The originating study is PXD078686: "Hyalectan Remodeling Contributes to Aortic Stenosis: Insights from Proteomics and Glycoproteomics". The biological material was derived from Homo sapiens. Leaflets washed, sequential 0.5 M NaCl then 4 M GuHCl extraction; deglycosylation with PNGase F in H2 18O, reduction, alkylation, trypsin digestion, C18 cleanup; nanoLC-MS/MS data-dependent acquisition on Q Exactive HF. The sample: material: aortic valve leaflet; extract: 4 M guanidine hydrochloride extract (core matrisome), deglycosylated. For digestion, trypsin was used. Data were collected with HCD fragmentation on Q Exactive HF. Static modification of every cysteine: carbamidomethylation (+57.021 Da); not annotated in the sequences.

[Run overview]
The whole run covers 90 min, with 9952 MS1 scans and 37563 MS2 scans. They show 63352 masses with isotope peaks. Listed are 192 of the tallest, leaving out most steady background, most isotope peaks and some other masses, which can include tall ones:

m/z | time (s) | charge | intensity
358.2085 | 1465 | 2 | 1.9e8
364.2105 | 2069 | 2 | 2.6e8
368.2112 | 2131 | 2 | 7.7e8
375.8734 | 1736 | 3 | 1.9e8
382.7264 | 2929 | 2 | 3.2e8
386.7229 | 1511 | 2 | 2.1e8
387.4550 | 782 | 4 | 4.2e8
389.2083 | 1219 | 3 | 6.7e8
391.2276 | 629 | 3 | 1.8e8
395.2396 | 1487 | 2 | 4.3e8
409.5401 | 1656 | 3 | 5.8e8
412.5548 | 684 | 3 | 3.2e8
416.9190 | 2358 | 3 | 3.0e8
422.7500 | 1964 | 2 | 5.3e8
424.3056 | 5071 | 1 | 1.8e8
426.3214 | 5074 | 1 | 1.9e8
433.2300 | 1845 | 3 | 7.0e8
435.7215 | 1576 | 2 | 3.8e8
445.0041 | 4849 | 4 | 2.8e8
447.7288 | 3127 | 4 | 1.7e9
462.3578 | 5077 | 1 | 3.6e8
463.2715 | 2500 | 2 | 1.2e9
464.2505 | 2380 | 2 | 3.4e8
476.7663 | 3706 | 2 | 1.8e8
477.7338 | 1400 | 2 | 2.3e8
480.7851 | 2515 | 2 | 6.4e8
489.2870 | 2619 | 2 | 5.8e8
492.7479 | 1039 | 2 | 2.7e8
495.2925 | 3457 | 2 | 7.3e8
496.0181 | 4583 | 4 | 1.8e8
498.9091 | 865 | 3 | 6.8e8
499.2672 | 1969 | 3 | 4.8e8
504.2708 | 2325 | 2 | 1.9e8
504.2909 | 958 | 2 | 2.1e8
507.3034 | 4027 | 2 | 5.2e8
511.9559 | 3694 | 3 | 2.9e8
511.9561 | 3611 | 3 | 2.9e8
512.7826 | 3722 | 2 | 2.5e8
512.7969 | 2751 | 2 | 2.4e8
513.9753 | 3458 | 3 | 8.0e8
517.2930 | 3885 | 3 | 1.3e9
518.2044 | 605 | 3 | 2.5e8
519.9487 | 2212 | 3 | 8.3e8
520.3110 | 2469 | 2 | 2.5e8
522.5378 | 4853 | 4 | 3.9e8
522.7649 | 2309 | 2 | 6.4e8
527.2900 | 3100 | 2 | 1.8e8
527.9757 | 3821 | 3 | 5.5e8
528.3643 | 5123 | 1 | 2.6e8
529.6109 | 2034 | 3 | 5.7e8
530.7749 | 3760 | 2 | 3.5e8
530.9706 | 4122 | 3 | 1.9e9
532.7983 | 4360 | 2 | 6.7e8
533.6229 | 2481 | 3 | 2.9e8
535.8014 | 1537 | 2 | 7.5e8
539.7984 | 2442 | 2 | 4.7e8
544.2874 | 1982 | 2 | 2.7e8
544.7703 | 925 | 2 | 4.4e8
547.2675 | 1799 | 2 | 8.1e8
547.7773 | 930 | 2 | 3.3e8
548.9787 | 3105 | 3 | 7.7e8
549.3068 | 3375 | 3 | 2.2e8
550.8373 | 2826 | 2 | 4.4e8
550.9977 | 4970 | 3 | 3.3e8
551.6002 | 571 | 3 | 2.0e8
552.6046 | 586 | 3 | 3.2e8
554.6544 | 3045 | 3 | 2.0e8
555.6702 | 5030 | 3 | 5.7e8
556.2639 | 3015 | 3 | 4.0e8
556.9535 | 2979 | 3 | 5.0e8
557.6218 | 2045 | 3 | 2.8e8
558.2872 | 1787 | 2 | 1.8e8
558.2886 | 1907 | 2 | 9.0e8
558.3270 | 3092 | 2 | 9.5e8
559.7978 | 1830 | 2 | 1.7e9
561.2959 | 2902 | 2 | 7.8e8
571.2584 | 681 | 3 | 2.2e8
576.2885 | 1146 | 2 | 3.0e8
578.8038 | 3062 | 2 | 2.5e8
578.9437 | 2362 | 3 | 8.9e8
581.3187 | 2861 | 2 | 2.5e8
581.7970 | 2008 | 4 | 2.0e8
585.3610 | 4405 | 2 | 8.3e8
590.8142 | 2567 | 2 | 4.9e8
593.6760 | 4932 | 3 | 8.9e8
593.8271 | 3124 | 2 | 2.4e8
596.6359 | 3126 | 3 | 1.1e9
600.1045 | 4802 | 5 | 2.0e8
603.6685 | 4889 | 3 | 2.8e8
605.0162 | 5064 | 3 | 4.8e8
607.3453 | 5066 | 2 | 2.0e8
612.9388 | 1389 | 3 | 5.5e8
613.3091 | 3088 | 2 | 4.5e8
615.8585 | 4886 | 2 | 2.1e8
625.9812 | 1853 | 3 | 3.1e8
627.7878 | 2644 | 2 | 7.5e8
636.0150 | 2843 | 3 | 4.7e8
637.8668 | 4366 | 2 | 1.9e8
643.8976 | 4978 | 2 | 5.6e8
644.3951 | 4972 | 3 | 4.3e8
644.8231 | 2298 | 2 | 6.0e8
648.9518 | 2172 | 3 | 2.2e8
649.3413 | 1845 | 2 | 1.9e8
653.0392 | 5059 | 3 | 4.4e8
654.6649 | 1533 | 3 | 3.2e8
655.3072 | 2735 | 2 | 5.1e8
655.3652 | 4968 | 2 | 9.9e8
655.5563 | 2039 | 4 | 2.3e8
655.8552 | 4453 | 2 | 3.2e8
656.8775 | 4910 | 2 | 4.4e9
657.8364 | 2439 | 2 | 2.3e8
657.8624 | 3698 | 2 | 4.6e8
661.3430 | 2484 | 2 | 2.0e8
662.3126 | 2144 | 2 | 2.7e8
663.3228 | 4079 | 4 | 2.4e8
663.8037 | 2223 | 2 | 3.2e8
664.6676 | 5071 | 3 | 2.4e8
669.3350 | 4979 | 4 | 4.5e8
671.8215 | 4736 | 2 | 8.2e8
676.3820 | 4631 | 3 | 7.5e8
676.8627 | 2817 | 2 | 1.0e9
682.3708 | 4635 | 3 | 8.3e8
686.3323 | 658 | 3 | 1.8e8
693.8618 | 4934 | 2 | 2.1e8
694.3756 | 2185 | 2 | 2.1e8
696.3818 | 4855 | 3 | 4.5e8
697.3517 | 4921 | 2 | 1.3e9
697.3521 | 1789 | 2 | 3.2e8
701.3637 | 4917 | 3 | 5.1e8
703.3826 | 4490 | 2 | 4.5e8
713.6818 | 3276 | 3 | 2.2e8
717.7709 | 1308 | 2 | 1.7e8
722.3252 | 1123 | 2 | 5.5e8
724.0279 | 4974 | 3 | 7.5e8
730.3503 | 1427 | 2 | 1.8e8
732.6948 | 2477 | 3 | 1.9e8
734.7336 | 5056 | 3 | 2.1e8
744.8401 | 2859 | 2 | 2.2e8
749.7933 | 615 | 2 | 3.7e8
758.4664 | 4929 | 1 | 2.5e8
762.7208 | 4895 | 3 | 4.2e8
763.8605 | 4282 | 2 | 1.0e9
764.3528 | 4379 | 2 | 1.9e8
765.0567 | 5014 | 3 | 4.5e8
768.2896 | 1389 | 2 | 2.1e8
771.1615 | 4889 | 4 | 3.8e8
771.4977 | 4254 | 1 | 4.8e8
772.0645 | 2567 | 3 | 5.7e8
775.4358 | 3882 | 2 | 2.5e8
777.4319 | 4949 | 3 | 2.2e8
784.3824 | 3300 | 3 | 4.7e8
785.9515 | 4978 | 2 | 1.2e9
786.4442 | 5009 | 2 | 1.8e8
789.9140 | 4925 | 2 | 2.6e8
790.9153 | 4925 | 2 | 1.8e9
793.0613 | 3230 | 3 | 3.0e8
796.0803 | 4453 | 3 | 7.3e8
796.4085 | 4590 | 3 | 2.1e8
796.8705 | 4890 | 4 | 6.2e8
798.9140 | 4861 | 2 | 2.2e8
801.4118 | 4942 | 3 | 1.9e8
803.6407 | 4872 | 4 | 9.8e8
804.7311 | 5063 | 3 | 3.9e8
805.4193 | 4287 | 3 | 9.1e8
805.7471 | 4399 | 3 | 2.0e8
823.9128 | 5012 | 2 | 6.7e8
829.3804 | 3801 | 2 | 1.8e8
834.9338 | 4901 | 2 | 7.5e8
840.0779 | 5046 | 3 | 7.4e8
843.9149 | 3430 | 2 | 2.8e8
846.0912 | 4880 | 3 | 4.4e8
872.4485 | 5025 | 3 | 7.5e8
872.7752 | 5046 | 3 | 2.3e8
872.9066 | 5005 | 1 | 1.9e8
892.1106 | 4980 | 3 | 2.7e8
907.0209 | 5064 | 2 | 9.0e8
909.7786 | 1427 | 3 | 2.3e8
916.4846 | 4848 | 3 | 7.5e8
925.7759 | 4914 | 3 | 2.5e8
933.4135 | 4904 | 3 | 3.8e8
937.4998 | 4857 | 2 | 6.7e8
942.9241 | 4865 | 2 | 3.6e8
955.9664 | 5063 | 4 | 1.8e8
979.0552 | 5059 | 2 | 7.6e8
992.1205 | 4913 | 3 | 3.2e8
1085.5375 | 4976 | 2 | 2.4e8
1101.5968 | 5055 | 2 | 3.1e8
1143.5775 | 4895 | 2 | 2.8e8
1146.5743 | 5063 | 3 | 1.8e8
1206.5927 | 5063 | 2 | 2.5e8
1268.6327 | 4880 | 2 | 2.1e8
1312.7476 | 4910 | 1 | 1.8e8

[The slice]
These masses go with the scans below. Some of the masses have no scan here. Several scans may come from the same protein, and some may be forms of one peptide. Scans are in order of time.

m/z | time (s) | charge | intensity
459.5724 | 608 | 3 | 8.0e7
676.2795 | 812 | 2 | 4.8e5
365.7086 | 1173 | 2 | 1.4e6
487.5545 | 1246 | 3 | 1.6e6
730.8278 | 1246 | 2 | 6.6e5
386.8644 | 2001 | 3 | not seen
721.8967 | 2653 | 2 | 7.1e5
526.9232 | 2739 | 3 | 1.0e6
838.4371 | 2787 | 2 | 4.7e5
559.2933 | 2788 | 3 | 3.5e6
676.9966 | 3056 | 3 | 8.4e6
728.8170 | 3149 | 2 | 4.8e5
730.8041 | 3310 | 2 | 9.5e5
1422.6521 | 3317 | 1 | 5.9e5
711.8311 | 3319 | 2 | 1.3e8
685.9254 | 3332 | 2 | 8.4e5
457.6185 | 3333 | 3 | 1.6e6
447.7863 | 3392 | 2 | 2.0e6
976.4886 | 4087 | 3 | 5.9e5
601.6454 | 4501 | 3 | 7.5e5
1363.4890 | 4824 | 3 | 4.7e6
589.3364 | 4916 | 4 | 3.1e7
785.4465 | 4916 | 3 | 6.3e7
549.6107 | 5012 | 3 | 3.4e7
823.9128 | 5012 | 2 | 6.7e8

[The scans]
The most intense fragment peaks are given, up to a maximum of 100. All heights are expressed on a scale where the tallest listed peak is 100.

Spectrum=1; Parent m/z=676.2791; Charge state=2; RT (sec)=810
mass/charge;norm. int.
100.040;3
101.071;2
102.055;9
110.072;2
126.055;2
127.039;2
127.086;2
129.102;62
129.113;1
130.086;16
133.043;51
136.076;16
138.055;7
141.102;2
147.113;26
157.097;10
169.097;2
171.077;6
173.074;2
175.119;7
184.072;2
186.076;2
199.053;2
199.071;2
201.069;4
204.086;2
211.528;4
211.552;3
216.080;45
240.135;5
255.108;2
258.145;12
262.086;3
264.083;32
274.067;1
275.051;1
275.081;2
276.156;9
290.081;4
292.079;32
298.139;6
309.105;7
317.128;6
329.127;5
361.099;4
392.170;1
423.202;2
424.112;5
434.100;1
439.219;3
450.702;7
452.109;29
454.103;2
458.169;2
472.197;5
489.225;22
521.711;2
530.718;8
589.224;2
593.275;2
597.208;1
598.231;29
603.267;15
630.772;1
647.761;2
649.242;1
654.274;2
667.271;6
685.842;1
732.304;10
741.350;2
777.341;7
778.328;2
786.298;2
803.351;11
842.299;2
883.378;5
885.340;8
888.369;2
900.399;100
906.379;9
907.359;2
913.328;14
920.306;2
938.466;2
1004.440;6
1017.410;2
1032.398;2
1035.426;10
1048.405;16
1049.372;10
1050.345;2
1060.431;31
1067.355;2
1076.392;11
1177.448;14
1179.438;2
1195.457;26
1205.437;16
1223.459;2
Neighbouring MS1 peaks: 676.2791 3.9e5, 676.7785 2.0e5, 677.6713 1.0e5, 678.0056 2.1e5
Putative IDs:
1) GVCEETSGAYEK + a sodium ion in place of a proton (+21.982 Da) (site open): 90%
Protein: Protein AMBP (AMBP, P02760)
Ion assignments: [(102.055, "immonium E"), (129.102, "a2"), (130.086, "y1-NH3"), (133.043, "immonium C(cam)"), (136.076, "immonium Y"), (147.113, "y1"), (157.097, "b2"), (258.145, "y2-H2O"), (276.156, "y2"), (317.128, "b3"), (439.219, "y3"), (589.224, "y10-H2O++"), (598.231, "y10++"), (647.761, "y11++"), (667.271, "prec-H2O++"), (842.299, "b8"), (885.340, "a9"), (888.369, "y8-H2O"), (906.379, "y8"), (913.328, "b9"), (1017.410, "y9-H2O"), (1035.426, "y9"), (1048.405, "a10"), (1076.392, "b10"), (1177.448, "y10-H2O"), (1195.457, "y10"), (1205.437, "b11")]

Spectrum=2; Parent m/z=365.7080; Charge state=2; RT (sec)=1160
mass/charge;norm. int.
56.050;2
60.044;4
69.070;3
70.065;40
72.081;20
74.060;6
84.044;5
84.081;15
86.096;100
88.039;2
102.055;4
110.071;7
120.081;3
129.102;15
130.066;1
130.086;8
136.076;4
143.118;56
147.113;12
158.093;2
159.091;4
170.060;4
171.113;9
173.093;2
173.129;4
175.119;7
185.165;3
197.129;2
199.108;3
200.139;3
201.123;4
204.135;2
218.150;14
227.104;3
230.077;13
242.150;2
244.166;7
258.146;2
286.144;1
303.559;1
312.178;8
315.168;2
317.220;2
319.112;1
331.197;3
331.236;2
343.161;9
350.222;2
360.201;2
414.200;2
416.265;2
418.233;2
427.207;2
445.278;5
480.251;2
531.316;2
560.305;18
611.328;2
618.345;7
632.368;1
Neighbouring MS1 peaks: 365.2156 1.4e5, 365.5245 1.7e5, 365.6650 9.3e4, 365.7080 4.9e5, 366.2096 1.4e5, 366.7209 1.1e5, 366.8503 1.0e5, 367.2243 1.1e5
Putative IDs:
1) TPSAGGLK: 30%
2) PTSGAIGK: 30%
Ion assignments under the best match: [(60.044, "immonium S"), (70.065, "immonium P"), (74.060, "a1"), (84.081, "immonium K-NH3"), (86.096, "immonium L/I"), (129.102, "y1-H2O"), (130.086, "y1-NH3"), (147.113, "y1"), (171.113, "a2"), (199.108, "b2"), (258.146, "a3"), (286.144, "b3"), (317.220, "y3"), (414.200, "b5"), (445.278, "y5")]

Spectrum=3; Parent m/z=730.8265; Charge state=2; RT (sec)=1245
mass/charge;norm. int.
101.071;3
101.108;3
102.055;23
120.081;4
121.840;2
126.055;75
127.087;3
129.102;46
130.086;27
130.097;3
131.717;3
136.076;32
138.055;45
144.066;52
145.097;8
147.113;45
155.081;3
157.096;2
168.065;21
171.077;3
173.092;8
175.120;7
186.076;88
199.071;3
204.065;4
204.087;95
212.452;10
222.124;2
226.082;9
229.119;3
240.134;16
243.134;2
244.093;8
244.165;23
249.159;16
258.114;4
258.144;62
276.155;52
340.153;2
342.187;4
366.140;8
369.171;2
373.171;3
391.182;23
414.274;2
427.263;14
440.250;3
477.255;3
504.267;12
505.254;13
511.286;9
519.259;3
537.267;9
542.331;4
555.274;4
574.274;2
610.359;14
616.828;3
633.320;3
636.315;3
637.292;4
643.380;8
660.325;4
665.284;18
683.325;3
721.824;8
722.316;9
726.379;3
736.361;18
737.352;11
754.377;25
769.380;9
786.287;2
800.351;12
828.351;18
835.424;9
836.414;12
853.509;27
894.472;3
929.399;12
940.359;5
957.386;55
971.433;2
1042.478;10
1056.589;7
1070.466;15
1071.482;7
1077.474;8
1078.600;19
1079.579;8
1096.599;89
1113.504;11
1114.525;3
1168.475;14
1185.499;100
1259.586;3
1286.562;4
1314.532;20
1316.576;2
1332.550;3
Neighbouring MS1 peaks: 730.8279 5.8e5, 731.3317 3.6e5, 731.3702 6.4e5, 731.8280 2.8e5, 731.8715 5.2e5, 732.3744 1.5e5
Putative IDs:
1) RGQYCYELDEK: 99%
Protein: Vitronectin (VTN, P04004)
Ion assignments: [(101.071, "immonium Q"), (101.108, "immonium K"), (102.055, "immonium E"), (129.102, "y1-H2O"), (130.086, "y1-NH3"), (136.076, "immonium Y"), (147.113, "y1"), (258.144, "y2-H2O"), (276.155, "y2"), (342.187, "b3"), (373.171, "y3-H2O"), (391.182, "y3"), (477.255, "a4"), (504.267, "y4"), (505.254, "b4"), (633.320, "y5"), (665.284, "b5"), (721.824, "prec-H2O++"), (722.316, "prec-NH3++"), (800.351, "a6"), (828.351, "b6"), (929.399, "a7"), (940.359, "b7-NH3"), (957.386, "b7"), (1042.478, "a8"), (1070.466, "b8"), (1168.475, "b9-NH3"), (1185.499, "b9"), (1314.532, "b10")]

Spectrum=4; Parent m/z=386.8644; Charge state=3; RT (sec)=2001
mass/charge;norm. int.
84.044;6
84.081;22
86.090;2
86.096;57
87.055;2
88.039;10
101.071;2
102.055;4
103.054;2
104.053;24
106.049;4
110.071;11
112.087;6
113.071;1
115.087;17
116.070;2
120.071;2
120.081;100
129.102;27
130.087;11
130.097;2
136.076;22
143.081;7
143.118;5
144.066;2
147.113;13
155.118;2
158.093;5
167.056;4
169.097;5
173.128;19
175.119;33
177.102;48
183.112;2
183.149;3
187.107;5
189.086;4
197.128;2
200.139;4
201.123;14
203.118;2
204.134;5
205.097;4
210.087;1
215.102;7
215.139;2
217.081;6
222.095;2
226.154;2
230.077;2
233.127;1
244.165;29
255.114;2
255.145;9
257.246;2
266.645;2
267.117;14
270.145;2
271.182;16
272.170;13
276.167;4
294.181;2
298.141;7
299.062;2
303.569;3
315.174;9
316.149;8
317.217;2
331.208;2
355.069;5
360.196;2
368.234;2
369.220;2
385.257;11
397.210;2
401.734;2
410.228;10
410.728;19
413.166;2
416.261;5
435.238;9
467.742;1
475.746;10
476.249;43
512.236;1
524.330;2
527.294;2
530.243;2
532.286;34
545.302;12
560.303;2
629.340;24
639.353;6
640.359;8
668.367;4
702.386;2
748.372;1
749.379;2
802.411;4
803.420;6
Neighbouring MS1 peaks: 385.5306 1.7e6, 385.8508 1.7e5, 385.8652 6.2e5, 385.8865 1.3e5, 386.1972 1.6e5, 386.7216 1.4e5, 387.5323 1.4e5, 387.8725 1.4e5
Putative IDs:
1) VDTVDPPYPR: 99%
Protein: Vitronectin (VTN, P04004)
Ion assignments: [(88.039, "immonium D"), (112.087, "immonium R-NH3"), (136.076, "immonium Y"), (158.093, "y1-NH3"), (175.119, "y1"), (187.107, "a2"), (215.102, "b2"), (255.145, "y2-NH3"), (266.645, "y4++"), (272.170, "y2"), (298.141, "b3-H2O"), (315.174, "y5++"), (316.149, "b3"), (397.210, "b4-H2O"), (435.238, "y3"), (512.236, "b5-H2O"), (530.243, "b5"), (532.286, "y4"), (629.340, "y5")]

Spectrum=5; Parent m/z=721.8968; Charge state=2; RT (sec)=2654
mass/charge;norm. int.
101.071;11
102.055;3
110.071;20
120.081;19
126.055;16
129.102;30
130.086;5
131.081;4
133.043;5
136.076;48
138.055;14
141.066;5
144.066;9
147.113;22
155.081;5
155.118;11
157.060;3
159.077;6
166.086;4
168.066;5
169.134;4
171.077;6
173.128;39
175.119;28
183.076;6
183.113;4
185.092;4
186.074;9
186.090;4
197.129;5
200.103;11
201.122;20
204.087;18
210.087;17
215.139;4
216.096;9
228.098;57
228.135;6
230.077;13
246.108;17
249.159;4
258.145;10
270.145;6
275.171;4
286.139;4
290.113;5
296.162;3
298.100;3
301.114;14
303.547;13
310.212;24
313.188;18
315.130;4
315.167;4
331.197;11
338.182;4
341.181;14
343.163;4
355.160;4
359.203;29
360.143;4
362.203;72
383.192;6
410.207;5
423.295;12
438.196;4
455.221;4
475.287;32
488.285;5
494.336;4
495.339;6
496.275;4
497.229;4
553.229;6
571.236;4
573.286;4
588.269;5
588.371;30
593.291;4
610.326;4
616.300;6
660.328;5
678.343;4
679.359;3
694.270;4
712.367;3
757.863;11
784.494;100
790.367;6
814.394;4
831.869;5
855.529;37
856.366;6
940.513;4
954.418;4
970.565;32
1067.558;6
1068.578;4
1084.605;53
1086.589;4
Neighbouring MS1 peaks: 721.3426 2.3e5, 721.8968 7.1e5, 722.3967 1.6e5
Putative IDs:
1) ASSINDAPVLISQK: 99%
Protein: Complement component C9 (C9, P02748)
Ion assignments: [(101.071, "immonium Q"), (129.102, "y1-H2O"), (130.086, "y1-NH3"), (131.081, "a2"), (141.066, "b2-H2O"), (147.113, "y1"), (159.077, "b2"), (169.134, "PV-CO internal"), (173.128, "SI-CO internal"), (183.113, "SI-H2O internal"), (197.129, "PV internal"), (201.122, "SI internal"), (216.096, "SQ internal"), (228.098, "b3-H2O"), (228.135, "IN internal"), (230.077, "ND internal"), (246.108, "b3"), (258.145, "y2-NH3"), (275.171, "y2"), (301.114, "NDA internal"), (310.212, "PVL internal"), (315.167, "SIN internal"), (341.181, "b4-H2O"), (343.163, "IND internal"), (362.203, "y3"), (383.192, "DAPV internal"), (423.295, "PVLI internal"), (455.221, "b5-H2O"), (475.287, "y4"), (571.236, "b6-NH3"), (588.371, "y5"), (784.494, "y7"), (855.529, "y8"), (970.565, "y9"), (1084.605, "y10")]

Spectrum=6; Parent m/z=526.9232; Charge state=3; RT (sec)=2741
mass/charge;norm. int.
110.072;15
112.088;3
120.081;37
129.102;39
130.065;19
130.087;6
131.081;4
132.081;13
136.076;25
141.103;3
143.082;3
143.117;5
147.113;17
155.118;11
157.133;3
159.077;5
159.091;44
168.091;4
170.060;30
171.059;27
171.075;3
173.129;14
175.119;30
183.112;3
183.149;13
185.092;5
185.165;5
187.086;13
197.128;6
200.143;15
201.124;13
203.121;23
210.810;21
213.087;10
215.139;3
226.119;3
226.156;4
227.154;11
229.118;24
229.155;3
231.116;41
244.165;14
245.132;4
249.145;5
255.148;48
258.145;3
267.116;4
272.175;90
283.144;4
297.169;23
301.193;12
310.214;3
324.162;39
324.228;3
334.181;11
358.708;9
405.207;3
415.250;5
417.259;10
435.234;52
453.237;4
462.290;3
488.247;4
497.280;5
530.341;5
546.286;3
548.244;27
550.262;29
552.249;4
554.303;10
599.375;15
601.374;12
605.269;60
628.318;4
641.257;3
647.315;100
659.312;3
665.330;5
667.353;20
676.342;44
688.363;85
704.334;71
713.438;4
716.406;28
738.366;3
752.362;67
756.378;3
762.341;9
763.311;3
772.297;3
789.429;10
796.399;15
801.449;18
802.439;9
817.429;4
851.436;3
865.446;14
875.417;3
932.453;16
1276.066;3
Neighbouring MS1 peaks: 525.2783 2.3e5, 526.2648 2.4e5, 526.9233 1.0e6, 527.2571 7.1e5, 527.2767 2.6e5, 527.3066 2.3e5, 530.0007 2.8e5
Putative IDs:
1) RFEDGVLDPDYPR: 99%
Protein: Vitronectin (VTN, P04004)
Ion assignments: [(112.088, "immonium R-NH3"), (120.081, "immonium F"), (136.076, "immonium Y"), (175.119, "y1"), (255.148, "y2-NH3"), (272.175, "y2"), (324.162, "y5++"), (435.234, "y3"), (548.244, "b4"), (550.262, "y4"), (605.269, "b5"), (647.315, "y5"), (676.342, "a6"), (704.334, "b6"), (762.341, "y6"), (789.429, "a7"), (817.429, "b7"), (875.417, "y7"), (932.453, "b8")]

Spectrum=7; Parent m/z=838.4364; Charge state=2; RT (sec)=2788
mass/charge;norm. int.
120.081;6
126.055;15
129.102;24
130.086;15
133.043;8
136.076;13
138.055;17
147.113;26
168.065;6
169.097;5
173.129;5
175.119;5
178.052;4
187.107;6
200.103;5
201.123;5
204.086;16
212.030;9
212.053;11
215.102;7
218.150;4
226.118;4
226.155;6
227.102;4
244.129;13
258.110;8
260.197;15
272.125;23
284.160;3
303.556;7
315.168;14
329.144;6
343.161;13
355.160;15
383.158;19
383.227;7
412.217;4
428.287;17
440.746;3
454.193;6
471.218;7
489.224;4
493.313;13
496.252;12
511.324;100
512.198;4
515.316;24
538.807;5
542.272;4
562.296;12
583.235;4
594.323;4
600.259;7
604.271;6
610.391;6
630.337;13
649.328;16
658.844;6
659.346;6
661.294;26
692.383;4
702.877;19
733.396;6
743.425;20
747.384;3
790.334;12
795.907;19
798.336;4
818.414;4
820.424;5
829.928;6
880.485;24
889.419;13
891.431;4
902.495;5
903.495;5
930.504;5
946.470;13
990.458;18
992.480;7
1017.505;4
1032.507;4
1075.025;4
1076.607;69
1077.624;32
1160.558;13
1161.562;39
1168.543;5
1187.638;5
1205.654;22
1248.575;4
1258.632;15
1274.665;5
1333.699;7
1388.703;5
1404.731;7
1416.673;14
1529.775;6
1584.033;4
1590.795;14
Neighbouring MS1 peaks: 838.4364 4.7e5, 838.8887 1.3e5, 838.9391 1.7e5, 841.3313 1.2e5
Putative IDs:
1) N[Deamidated]GVAQEPVHLDSPAIK: 95%
Protein: Alpha-1B-glycoprotein (A1BG, P04217)
Ion assignments: [(129.102, "y1-H2O"), (130.086, "y1-NH3"), (147.113, "y1"), (244.129, "a3"), (260.197, "y2"), (272.125, "b3"), (315.168, "a4"), (329.144, "AQE internal"), (343.161, "b4"), (355.160, "QEP internal"), (428.287, "y4"), (440.746, "y8++"), (454.193, "b5-NH3"), (471.218, "b5"), (515.316, "y5"), (538.807, "y10++"), (562.296, "PVHLD internal"), (583.235, "b6-NH3"), (594.323, "y11-H2O++"), (600.259, "b6"), (630.337, "y6"), (649.328, "PVHLDS internal"), (658.844, "y12-NH3++"), (659.346, "y12-NH3++ iso1"), (702.877, "y13++"), (743.425, "y7"), (829.928, "prec-NH3++"), (880.485, "y8"), (1076.607, "y10"), (1161.562, "b11"), (1187.638, "y11-H2O"), (1205.654, "y11"), (1248.575, "b12"), (1333.699, "y12"), (1404.731, "y13"), (1416.673, "b14"), (1529.775, "b15")]

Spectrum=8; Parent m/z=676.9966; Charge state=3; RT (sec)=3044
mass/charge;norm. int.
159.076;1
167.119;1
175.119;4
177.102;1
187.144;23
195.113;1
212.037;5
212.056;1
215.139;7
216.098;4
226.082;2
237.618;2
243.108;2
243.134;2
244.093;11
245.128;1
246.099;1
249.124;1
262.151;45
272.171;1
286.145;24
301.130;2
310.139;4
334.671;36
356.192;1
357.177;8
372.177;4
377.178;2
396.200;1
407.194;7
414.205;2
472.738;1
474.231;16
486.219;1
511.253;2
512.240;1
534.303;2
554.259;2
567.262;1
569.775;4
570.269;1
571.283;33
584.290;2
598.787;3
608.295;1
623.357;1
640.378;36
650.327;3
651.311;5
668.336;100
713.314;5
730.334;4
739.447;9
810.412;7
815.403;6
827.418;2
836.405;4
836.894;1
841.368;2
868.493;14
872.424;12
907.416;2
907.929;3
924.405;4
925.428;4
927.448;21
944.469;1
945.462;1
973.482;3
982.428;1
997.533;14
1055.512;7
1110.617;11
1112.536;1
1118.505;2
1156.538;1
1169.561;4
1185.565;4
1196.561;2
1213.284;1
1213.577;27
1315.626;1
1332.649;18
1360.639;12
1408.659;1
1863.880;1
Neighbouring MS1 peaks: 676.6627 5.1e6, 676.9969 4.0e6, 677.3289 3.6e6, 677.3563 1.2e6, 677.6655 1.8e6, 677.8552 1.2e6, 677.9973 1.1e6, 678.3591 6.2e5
Putative IDs:
1) DNPRASSPNRTTQQDSPR via the M+2 peak: 60%
Protein: TRIO and F-actin-binding protein (TRIOBP, Q9H2D6), if the peptide is right
Ion assignments: [(175.119, "y1"), (237.618, "y4++"), (272.171, "y2"), (407.194, "y7-H2O++"), (474.231, "y4"), (554.259, "b5"), (584.290, "y5-H2O"), (598.787, "b11++"), (650.327, "y11++"), (713.314, "y6-NH3"), (730.334, "y6"), (1185.565, "y10-NH3"), (1196.561, "b11"), (1408.659, "b13-NH3")]

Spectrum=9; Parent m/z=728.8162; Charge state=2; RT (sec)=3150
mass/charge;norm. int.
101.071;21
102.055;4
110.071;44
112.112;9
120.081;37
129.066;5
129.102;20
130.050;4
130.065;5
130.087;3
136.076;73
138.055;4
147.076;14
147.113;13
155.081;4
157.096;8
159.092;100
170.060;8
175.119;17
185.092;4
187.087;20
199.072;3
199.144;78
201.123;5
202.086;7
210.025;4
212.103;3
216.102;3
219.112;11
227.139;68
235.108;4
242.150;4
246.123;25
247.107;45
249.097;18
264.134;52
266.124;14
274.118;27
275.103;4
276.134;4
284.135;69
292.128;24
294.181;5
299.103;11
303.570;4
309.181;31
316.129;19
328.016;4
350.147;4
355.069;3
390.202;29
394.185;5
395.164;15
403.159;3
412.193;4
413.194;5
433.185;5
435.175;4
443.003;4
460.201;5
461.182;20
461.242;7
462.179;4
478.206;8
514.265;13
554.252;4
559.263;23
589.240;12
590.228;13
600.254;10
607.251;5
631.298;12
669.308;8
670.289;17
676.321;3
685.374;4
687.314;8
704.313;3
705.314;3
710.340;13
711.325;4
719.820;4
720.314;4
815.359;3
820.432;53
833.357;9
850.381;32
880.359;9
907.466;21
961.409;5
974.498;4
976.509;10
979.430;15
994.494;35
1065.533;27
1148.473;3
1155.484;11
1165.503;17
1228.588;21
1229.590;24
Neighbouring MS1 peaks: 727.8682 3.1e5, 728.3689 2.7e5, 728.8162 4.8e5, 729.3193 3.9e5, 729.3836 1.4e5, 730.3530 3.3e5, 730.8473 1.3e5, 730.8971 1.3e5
Putative IDs:
1) QYWEYQFQHQ: 99%
Protein: Vitronectin (VTN, P04004)
Ion assignments: [(101.071, "a1"), (102.055, "immonium E"), (110.071, "immonium H"), (120.081, "immonium F"), (129.066, "y1-H2O"), (130.050, "y1-NH3"), (136.076, "immonium Y"), (147.076, "y1"), (159.092, "immonium W"), (264.134, "a2"), (266.124, "y2-H2O"), (274.118, "b2-H2O"), (275.103, "b2-NH3"), (276.134, "QF internal"), (284.135, "y2"), (292.128, "b2"), (316.129, "WE internal"), (350.147, "YW internal"), (394.185, "y3-H2O"), (395.164, "y3-NH3"), (412.193, "y3"), (413.194, "FQH internal"), (460.201, "b3-H2O"), (461.182, "b3-NH3"), (478.206, "b3"), (559.263, "y4"), (589.240, "b4-H2O"), (590.228, "b4-NH3"), (607.251, "b4"), (670.289, "y5-NH3"), (687.314, "y5"), (719.820, "prec-H2O++"), (833.357, "y6-NH3"), (850.381, "y6"), (880.359, "b6-H2O"), (961.409, "y7-H2O"), (979.430, "y7"), (1148.473, "y8-NH3"), (1155.484, "b8-H2O"), (1165.503, "y8")]

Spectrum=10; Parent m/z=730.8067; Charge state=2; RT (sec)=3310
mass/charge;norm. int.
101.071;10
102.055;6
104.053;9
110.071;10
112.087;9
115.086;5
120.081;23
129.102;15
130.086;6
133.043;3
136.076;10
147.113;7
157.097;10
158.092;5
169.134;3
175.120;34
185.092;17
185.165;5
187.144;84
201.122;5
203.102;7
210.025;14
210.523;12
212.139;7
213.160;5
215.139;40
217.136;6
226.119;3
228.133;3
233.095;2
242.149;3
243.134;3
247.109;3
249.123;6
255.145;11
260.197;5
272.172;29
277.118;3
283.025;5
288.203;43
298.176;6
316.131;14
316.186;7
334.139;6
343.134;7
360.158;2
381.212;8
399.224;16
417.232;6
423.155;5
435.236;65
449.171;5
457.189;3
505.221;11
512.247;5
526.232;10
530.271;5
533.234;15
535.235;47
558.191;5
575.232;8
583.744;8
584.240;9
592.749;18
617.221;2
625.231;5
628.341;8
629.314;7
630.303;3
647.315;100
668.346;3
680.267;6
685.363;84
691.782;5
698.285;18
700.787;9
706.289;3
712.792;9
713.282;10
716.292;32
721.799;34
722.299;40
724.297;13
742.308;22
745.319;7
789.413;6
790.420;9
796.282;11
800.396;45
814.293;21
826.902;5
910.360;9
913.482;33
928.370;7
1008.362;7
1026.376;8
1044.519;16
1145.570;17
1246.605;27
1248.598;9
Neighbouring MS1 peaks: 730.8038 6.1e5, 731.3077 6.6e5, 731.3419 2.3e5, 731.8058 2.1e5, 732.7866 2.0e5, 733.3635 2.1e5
Relative to scan 6, this peptide measures about 118.15 Da lighter. The peaks in common include scan 6's y1, y2, y3 and y5. Moved by the same mass: scan 6's b8 to 814.293 (b7 here).
Putative IDs:
1) FEDGVLDPDYPR and a potassium ion in place of a proton (+37.956 Da), position not fixed by the fragments: 90%
Protein: Vitronectin (VTN, P04004)
Ion assignments: [(102.055, "immonium E"), (112.087, "immonium R-NH3"), (120.081, "immonium F"), (136.076, "immonium Y"), (158.092, "y1-NH3"), (175.120, "y1"), (249.123, "a2"), (255.145, "y2-NH3"), (272.172, "y2"), (277.118, "b2"), (435.236, "y3"), (449.171, "b4"), (457.189, "y7++"), (526.232, "y9-H2O++"), (533.234, "y4-NH3"), (535.235, "y9++"), (583.744, "y10-H2O++"), (584.240, "y10-NH3++"), (592.749, "y10++"), (629.314, "y5-H2O"), (647.315, "y5"), (721.799, "prec-H2O++"), (722.299, "prec-NH3++"), (796.282, "b7-H2O"), (814.293, "b7"), (1008.362, "b9-H2O"), (1026.376, "b9")]

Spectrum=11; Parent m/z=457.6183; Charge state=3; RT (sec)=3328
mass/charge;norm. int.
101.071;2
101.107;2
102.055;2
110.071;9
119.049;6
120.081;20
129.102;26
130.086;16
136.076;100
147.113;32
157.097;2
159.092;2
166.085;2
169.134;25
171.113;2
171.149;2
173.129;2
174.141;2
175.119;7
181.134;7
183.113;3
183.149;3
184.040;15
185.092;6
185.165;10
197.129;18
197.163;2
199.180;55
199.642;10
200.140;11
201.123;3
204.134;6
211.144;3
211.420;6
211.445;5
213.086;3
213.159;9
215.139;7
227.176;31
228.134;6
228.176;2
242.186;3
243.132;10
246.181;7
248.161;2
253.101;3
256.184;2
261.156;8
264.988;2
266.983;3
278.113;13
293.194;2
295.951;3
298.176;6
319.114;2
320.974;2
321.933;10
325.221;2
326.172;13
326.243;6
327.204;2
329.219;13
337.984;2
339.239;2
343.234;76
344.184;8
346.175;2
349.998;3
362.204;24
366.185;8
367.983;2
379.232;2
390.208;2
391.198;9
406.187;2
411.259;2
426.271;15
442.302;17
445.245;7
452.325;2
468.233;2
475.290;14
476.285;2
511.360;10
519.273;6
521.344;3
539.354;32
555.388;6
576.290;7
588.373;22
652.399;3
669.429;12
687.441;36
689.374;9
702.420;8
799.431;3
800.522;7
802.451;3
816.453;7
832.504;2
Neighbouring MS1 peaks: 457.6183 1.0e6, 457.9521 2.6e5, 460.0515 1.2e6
Putative IDs:
1) KLSPIYNLVPVK: 99%
Protein: Complement component C9 (C9, P02748)
Ion assignments: [(101.107, "a1"), (129.102, "y1-H2O"), (130.086, "y1-NH3"), (136.076, "immonium Y"), (147.113, "y1"), (242.186, "b2"), (246.181, "y2"), (298.176, "LSP internal"), (325.221, "y3-H2O"), (327.204, "NLV internal"), (329.219, "b3"), (343.234, "y3"), (391.198, "IYN internal"), (411.259, "LSPI internal"), (426.271, "b4"), (442.302, "y4"), (511.360, "a5"), (521.344, "b5-H2O"), (539.354, "b5"), (555.388, "y5"), (652.399, "y6-NH3"), (669.429, "y6"), (702.420, "b6"), (799.431, "b7-NH3")]

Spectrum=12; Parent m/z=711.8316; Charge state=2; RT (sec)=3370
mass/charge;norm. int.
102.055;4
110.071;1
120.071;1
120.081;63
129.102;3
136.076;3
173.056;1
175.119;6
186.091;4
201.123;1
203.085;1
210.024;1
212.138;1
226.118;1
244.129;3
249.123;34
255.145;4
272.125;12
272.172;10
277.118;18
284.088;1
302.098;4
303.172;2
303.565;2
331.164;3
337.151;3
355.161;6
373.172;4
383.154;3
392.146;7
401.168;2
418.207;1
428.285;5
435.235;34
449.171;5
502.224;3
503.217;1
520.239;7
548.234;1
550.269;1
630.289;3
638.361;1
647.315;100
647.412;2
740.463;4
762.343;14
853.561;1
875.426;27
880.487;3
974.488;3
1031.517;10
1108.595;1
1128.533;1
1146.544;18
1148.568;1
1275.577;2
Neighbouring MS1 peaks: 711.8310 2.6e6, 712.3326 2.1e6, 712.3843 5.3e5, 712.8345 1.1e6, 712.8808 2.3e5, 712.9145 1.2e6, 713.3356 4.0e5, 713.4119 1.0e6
Relative to scan 10, the neutral mass is about 37.95 Da lighter. Shared peaks include scan 10's b2, b4, y1, y2, y3 and y5.
Putative IDs:
1) FEDGVLDPDYPR: 99%
Protein: Vitronectin (VTN, P04004)
Ion assignments: [(102.055, "immonium E"), (120.081, "immonium F"), (136.076, "immonium Y"), (173.056, "DG internal"), (175.119, "y1"), (249.123, "a2"), (255.145, "y2-NH3"), (272.125, "DGV internal"), (272.172, "y2"), (277.118, "b2"), (284.088, "EDG-H2O internal"), (302.098, "EDG internal"), (392.146, "b3"), (401.168, "EDGV internal"), (418.207, "y3-NH3"), (435.235, "y3"), (449.171, "b4"), (520.239, "a5"), (548.234, "b5"), (630.289, "y5-NH3"), (647.315, "y5"), (762.343, "y6"), (875.426, "y7"), (974.488, "y8"), (1031.517, "y9"), (1128.533, "y10-H2O"), (1146.544, "y10"), (1275.577, "y11")]

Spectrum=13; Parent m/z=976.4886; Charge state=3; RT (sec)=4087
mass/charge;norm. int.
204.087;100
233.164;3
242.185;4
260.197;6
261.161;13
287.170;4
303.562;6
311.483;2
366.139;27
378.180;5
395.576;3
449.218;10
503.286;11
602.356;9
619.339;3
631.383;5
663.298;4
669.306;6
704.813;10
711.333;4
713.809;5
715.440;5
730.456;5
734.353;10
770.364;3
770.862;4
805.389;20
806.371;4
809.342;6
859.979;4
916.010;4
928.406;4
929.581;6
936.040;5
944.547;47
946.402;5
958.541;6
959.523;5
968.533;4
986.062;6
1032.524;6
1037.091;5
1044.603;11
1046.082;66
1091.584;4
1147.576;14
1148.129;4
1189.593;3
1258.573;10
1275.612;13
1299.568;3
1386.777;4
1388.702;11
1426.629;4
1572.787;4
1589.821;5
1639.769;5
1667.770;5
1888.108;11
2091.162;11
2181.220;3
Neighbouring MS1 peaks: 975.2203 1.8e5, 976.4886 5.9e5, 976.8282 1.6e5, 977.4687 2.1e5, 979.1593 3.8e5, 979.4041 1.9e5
Putative IDs:
1) IFLKEVNDTLLVNELK carrying about 1038 Da of N-glycan of unsettled composition, taking the precursor as the M+1 isotope peak: 90%
Protein: Periostin (POSTN, Q15063)
Ion assignments: [(204.087, "HexNAc"), (233.164, "a2"), (260.197, "y2"), (261.161, "b2"), (366.139, "HexHexNAc"), (503.286, "y4"), (602.356, "y5"), (631.383, "b5"), (715.440, "y6"), (730.456, "b6"), (929.581, "y8"), (944.547, "Y0++"), (959.523, "b8"), (1044.603, "y9"), (1046.082, "Y1++"), (1888.108, "Y0"), (2091.162, "Y1")]

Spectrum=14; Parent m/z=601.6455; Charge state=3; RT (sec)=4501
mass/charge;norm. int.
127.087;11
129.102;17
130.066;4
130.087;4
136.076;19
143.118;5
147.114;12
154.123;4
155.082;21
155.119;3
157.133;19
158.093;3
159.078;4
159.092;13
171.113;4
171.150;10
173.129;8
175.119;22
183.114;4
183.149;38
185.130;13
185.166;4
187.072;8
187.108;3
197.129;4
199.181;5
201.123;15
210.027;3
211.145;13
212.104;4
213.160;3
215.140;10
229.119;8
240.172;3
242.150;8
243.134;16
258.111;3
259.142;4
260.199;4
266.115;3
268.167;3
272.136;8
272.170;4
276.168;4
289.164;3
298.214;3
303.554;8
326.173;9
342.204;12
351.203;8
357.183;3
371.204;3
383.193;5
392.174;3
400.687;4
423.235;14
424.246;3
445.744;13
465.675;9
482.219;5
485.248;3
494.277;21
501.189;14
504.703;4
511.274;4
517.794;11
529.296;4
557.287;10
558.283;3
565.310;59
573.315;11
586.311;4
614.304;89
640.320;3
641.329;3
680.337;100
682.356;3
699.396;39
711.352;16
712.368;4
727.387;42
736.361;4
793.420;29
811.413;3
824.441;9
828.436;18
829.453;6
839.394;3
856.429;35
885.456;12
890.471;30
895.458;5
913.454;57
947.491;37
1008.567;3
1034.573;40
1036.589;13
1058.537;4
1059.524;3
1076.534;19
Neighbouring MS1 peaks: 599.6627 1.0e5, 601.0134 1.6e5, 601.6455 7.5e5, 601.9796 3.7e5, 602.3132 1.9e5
Putative IDs:
1) RDVWGIEGPIDAAFTR: 99%
Protein: Vitronectin (VTN, P04004)
Ion assignments: [(127.087, "GP-CO internal"), (143.118, "GI-CO internal"), (155.082, "GP internal"), (158.093, "y1-NH3"), (159.078, "EG-CO internal"), (159.092, "immonium W"), (171.113, "GI internal"), (175.119, "y1"), (183.149, "PI-CO internal"), (187.072, "EG internal"), (201.123, "ID-CO internal"), (211.145, "PI internal"), (215.140, "IE-CO internal"), (229.119, "ID internal"), (243.134, "IE internal"), (259.142, "y2-NH3"), (268.167, "GPI internal"), (272.136, "b2"), (276.168, "y2"), (326.173, "PID internal"), (371.204, "b3"), (383.193, "GPID internal"), (423.235, "y3"), (445.744, "y8++"), (494.277, "y4"), (557.287, "b4"), (565.310, "y5"), (586.311, "y11-H2O++"), (614.304, "b5"), (680.337, "y6"), (699.396, "a6"), (727.387, "b6"), (793.420, "y7"), (828.436, "a7"), (839.394, "b7-NH3"), (856.429, "b7"), (885.456, "a8"), (890.471, "y8"), (913.454, "b8"), (947.491, "y9"), (1058.537, "y10-H2O"), (1059.524, "y10-NH3"), (1076.534, "y10")]

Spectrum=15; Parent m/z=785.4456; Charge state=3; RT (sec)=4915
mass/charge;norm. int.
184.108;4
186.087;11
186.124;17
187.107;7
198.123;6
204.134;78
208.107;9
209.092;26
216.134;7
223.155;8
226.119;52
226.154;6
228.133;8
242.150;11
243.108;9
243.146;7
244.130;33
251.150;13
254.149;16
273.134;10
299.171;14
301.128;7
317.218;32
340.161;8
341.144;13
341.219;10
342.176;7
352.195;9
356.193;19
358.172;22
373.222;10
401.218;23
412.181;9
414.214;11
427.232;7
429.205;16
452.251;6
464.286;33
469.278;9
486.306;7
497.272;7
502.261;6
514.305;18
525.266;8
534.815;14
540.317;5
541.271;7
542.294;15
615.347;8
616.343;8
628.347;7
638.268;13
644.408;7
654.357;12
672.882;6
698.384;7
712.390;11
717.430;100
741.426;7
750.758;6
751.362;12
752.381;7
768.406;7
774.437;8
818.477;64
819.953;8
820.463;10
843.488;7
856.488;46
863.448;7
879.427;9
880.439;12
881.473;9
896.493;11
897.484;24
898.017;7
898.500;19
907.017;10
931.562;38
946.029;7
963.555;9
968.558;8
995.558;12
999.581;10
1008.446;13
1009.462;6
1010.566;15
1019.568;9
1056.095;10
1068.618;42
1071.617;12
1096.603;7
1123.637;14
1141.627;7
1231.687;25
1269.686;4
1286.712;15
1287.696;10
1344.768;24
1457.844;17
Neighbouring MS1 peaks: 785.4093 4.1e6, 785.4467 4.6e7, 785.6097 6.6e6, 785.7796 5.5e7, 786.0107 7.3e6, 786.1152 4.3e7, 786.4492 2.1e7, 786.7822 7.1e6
Putative IDs:
1) DKNALQNIILYHLTPGVFIGK: 99%
Protein: Periostin (POSTN, Q15063)
Ion assignments: [(186.087, "NA internal"), (186.124, "y2-H2O"), (187.107, "y2-NH3"), (204.134, "y2"), (216.134, "a2"), (223.155, "HL-CO internal"), (226.119, "b2-H2O"), (228.133, "NI internal"), (242.150, "LQ internal"), (243.108, "QN internal"), (243.146, "KN internal"), (244.130, "b2"), (251.150, "HL internal"), (254.149, "PGV internal"), (273.134, "YH-CO internal"), (299.171, "NAL internal"), (301.128, "YH internal"), (317.218, "y3"), (340.161, "b3-H2O"), (341.144, "b3-NH3"), (341.219, "NII internal"), (352.195, "HLT internal"), (356.193, "LQN internal"), (358.172, "b3"), (401.218, "a4"), (412.181, "b4-NH3"), (414.214, "LYH internal"), (427.232, "NALQ internal"), (429.205, "b4"), (464.286, "y4"), (469.278, "LQNI internal"), (497.272, "b9-NH3++"), (514.305, "PGVFI internal"), (525.266, "b5-NH3"), (534.815, "y10++"), (542.294, "b5"), (616.343, "y11++"), (672.882, "y12++"), (712.390, "b12++"), (717.430, "y7"), (818.477, "y8"), (880.439, "b8-NH3"), (896.493, "b16++"), (897.484, "b8"), (898.017, "y16-H2O++"), (898.500, "y16-NH3++"), (907.017, "y16++"), (931.562, "y9"), (946.029, "b17++"), (963.555, "y17++"), (1010.566, "b9"), (1019.568, "b18++"), (1056.095, "y19++"), (1068.618, "y10"), (1123.637, "b10"), (1231.687, "y11"), (1269.686, "b11-NH3"), (1286.712, "b11"), (1344.768, "y12"), (1457.844, "y13")]

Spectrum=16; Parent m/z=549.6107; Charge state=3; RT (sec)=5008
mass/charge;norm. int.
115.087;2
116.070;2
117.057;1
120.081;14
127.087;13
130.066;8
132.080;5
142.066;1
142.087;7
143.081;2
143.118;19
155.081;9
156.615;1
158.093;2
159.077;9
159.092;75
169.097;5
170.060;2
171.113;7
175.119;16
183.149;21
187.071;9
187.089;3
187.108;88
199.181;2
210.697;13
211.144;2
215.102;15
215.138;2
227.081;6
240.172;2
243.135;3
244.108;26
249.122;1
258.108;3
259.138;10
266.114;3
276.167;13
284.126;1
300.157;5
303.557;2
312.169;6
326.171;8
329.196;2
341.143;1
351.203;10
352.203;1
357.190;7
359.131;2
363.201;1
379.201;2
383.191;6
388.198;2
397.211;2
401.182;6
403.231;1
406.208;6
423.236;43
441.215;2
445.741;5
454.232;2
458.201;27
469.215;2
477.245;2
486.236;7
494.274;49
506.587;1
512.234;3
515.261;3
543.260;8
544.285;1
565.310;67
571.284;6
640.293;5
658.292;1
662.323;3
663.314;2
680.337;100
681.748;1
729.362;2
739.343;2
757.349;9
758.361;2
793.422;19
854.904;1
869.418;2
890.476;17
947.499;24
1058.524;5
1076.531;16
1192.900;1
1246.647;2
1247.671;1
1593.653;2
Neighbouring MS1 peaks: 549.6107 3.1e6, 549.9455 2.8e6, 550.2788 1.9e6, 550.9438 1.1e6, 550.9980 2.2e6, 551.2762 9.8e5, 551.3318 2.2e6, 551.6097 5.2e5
Relative to scan 14, the neutral mass is about 156.10 Da lighter. Shared peaks include that scan's y4, y5, y6, y7, y8, y8++, y9 and y10. Shifted by that mass: scan 14's b3 to 215.102 (b2 here), b4 to 401.182 (b3 here), b5 to 458.201 (b4 here), b6 to 571.284 (b5 here), b8 to 757.349 (b7 here).
Putative IDs:
1) DVWGIEGPIDAAFTR: 99%
Protein: Vitronectin (VTN, P04004)
Ion assignments: [(115.087, "AA-CO internal"), (120.081, "immonium F"), (127.087, "GP-CO internal"), (143.081, "AA internal"), (143.118, "GI-CO internal"), (155.081, "GP internal"), (158.093, "y1-NH3"), (159.077, "EG-CO internal"), (159.092, "immonium W"), (171.113, "GI internal"), (175.119, "y1"), (183.149, "PI-CO internal"), (187.071, "EG internal"), (187.108, "a2"), (211.144, "PI internal"), (215.102, "b2"), (215.138, "IE-CO internal"), (243.135, "IE internal"), (244.108, "WG internal"), (249.122, "FT internal"), (258.108, "DAA internal"), (259.138, "y2-NH3"), (266.114, "EGP-H2O internal"), (276.167, "y2"), (284.126, "EGP internal"), (300.157, "GIE internal"), (326.171, "PID internal"), (357.190, "WGI internal"), (383.191, "GPID internal"), (397.211, "y7++"), (401.182, "b3"), (406.208, "y3-NH3"), (423.236, "y3"), (445.741, "y8++"), (458.201, "b4"), (477.245, "y4-NH3"), (486.236, "WGIE internal"), (494.274, "y4"), (565.310, "y5"), (571.284, "b5"), (662.323, "y6-H2O"), (663.314, "y6-NH3"), (680.337, "y6"), (729.362, "a7"), (739.343, "b7-H2O"), (757.349, "b7"), (793.422, "y7"), (890.476, "y8"), (947.499, "y9"), (1058.524, "y10-H2O"), (1076.531, "y10"), (1246.647, "y12")]

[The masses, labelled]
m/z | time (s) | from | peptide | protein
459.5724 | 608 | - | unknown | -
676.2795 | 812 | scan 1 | GVCEETSGAYEK with a sodium ion in place of a proton (+21.982 Da); the site is not settled | AMBP
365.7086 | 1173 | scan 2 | TPSAGGLK (only a guess) | -
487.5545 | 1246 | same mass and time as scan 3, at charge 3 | RGQYCYELDEK | VTN
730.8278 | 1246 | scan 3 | RGQYCYELDEK | VTN
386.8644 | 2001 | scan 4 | VDTVDPPYPR | VTN
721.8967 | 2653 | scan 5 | ASSINDAPVLISQK | C9
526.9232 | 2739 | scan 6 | RFEDGVLDPDYPR | VTN
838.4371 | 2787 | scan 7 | N[Deamidated]GVAQEPVHLDSPAIK | A1BG
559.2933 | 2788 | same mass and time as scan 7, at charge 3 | N[Deamidated]GVAQEPVHLDSPAIK | A1BG
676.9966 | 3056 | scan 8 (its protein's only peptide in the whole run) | DNPRASSPNRTTQQDSPR via the M+2 peak (uncertain) | TRIOBP, if the peptide is right (rests on one peptide)
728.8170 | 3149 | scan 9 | QYWEYQFQHQ | VTN
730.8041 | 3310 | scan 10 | FEDGVLDPDYPR and a potassium ion in place of a proton (+37.956 Da), position not fixed by the fragments | VTN
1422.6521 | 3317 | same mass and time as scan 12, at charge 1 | FEDGVLDPDYPR | VTN
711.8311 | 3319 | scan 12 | FEDGVLDPDYPR | VTN
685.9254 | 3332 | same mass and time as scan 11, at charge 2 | KLSPIYNLVPVK | C9
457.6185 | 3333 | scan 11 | KLSPIYNLVPVK | C9
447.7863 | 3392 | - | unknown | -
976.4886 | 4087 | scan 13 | IFLKEVNDTLLVNELK, glycosylated (about 1038 Da of glycan, composition uncertain), taking the precursor as the M+1 isotope peak | POSTN
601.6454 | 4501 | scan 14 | RDVWGIEGPIDAAFTR | VTN
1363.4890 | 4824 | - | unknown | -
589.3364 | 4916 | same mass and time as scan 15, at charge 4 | DKNALQNIILYHLTPGVFIGK | POSTN
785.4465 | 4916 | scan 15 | DKNALQNIILYHLTPGVFIGK | POSTN
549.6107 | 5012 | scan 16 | DVWGIEGPIDAAFTR | VTN
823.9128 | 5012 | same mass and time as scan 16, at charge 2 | DVWGIEGPIDAAFTR | VTN

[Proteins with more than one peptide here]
- Scans 3, 4, 6, 9, 10, 12, 14 and 16: 7 peptides of Vitronectin (VTN, P04004). These scans cover residues 176-186, 197-212, 229-241, 278-287 and 454-463 of its 478 residues.
- Scans 5 and 11: 2 peptides of Complement component C9 (C9, P02748). These scans cover residues 459-483 of its 559 residues.
- Scans 13 and 15: 2 peptides of Periostin (POSTN, Q15063). These scans cover residues 555-575 and 593-608 of its 836 residues.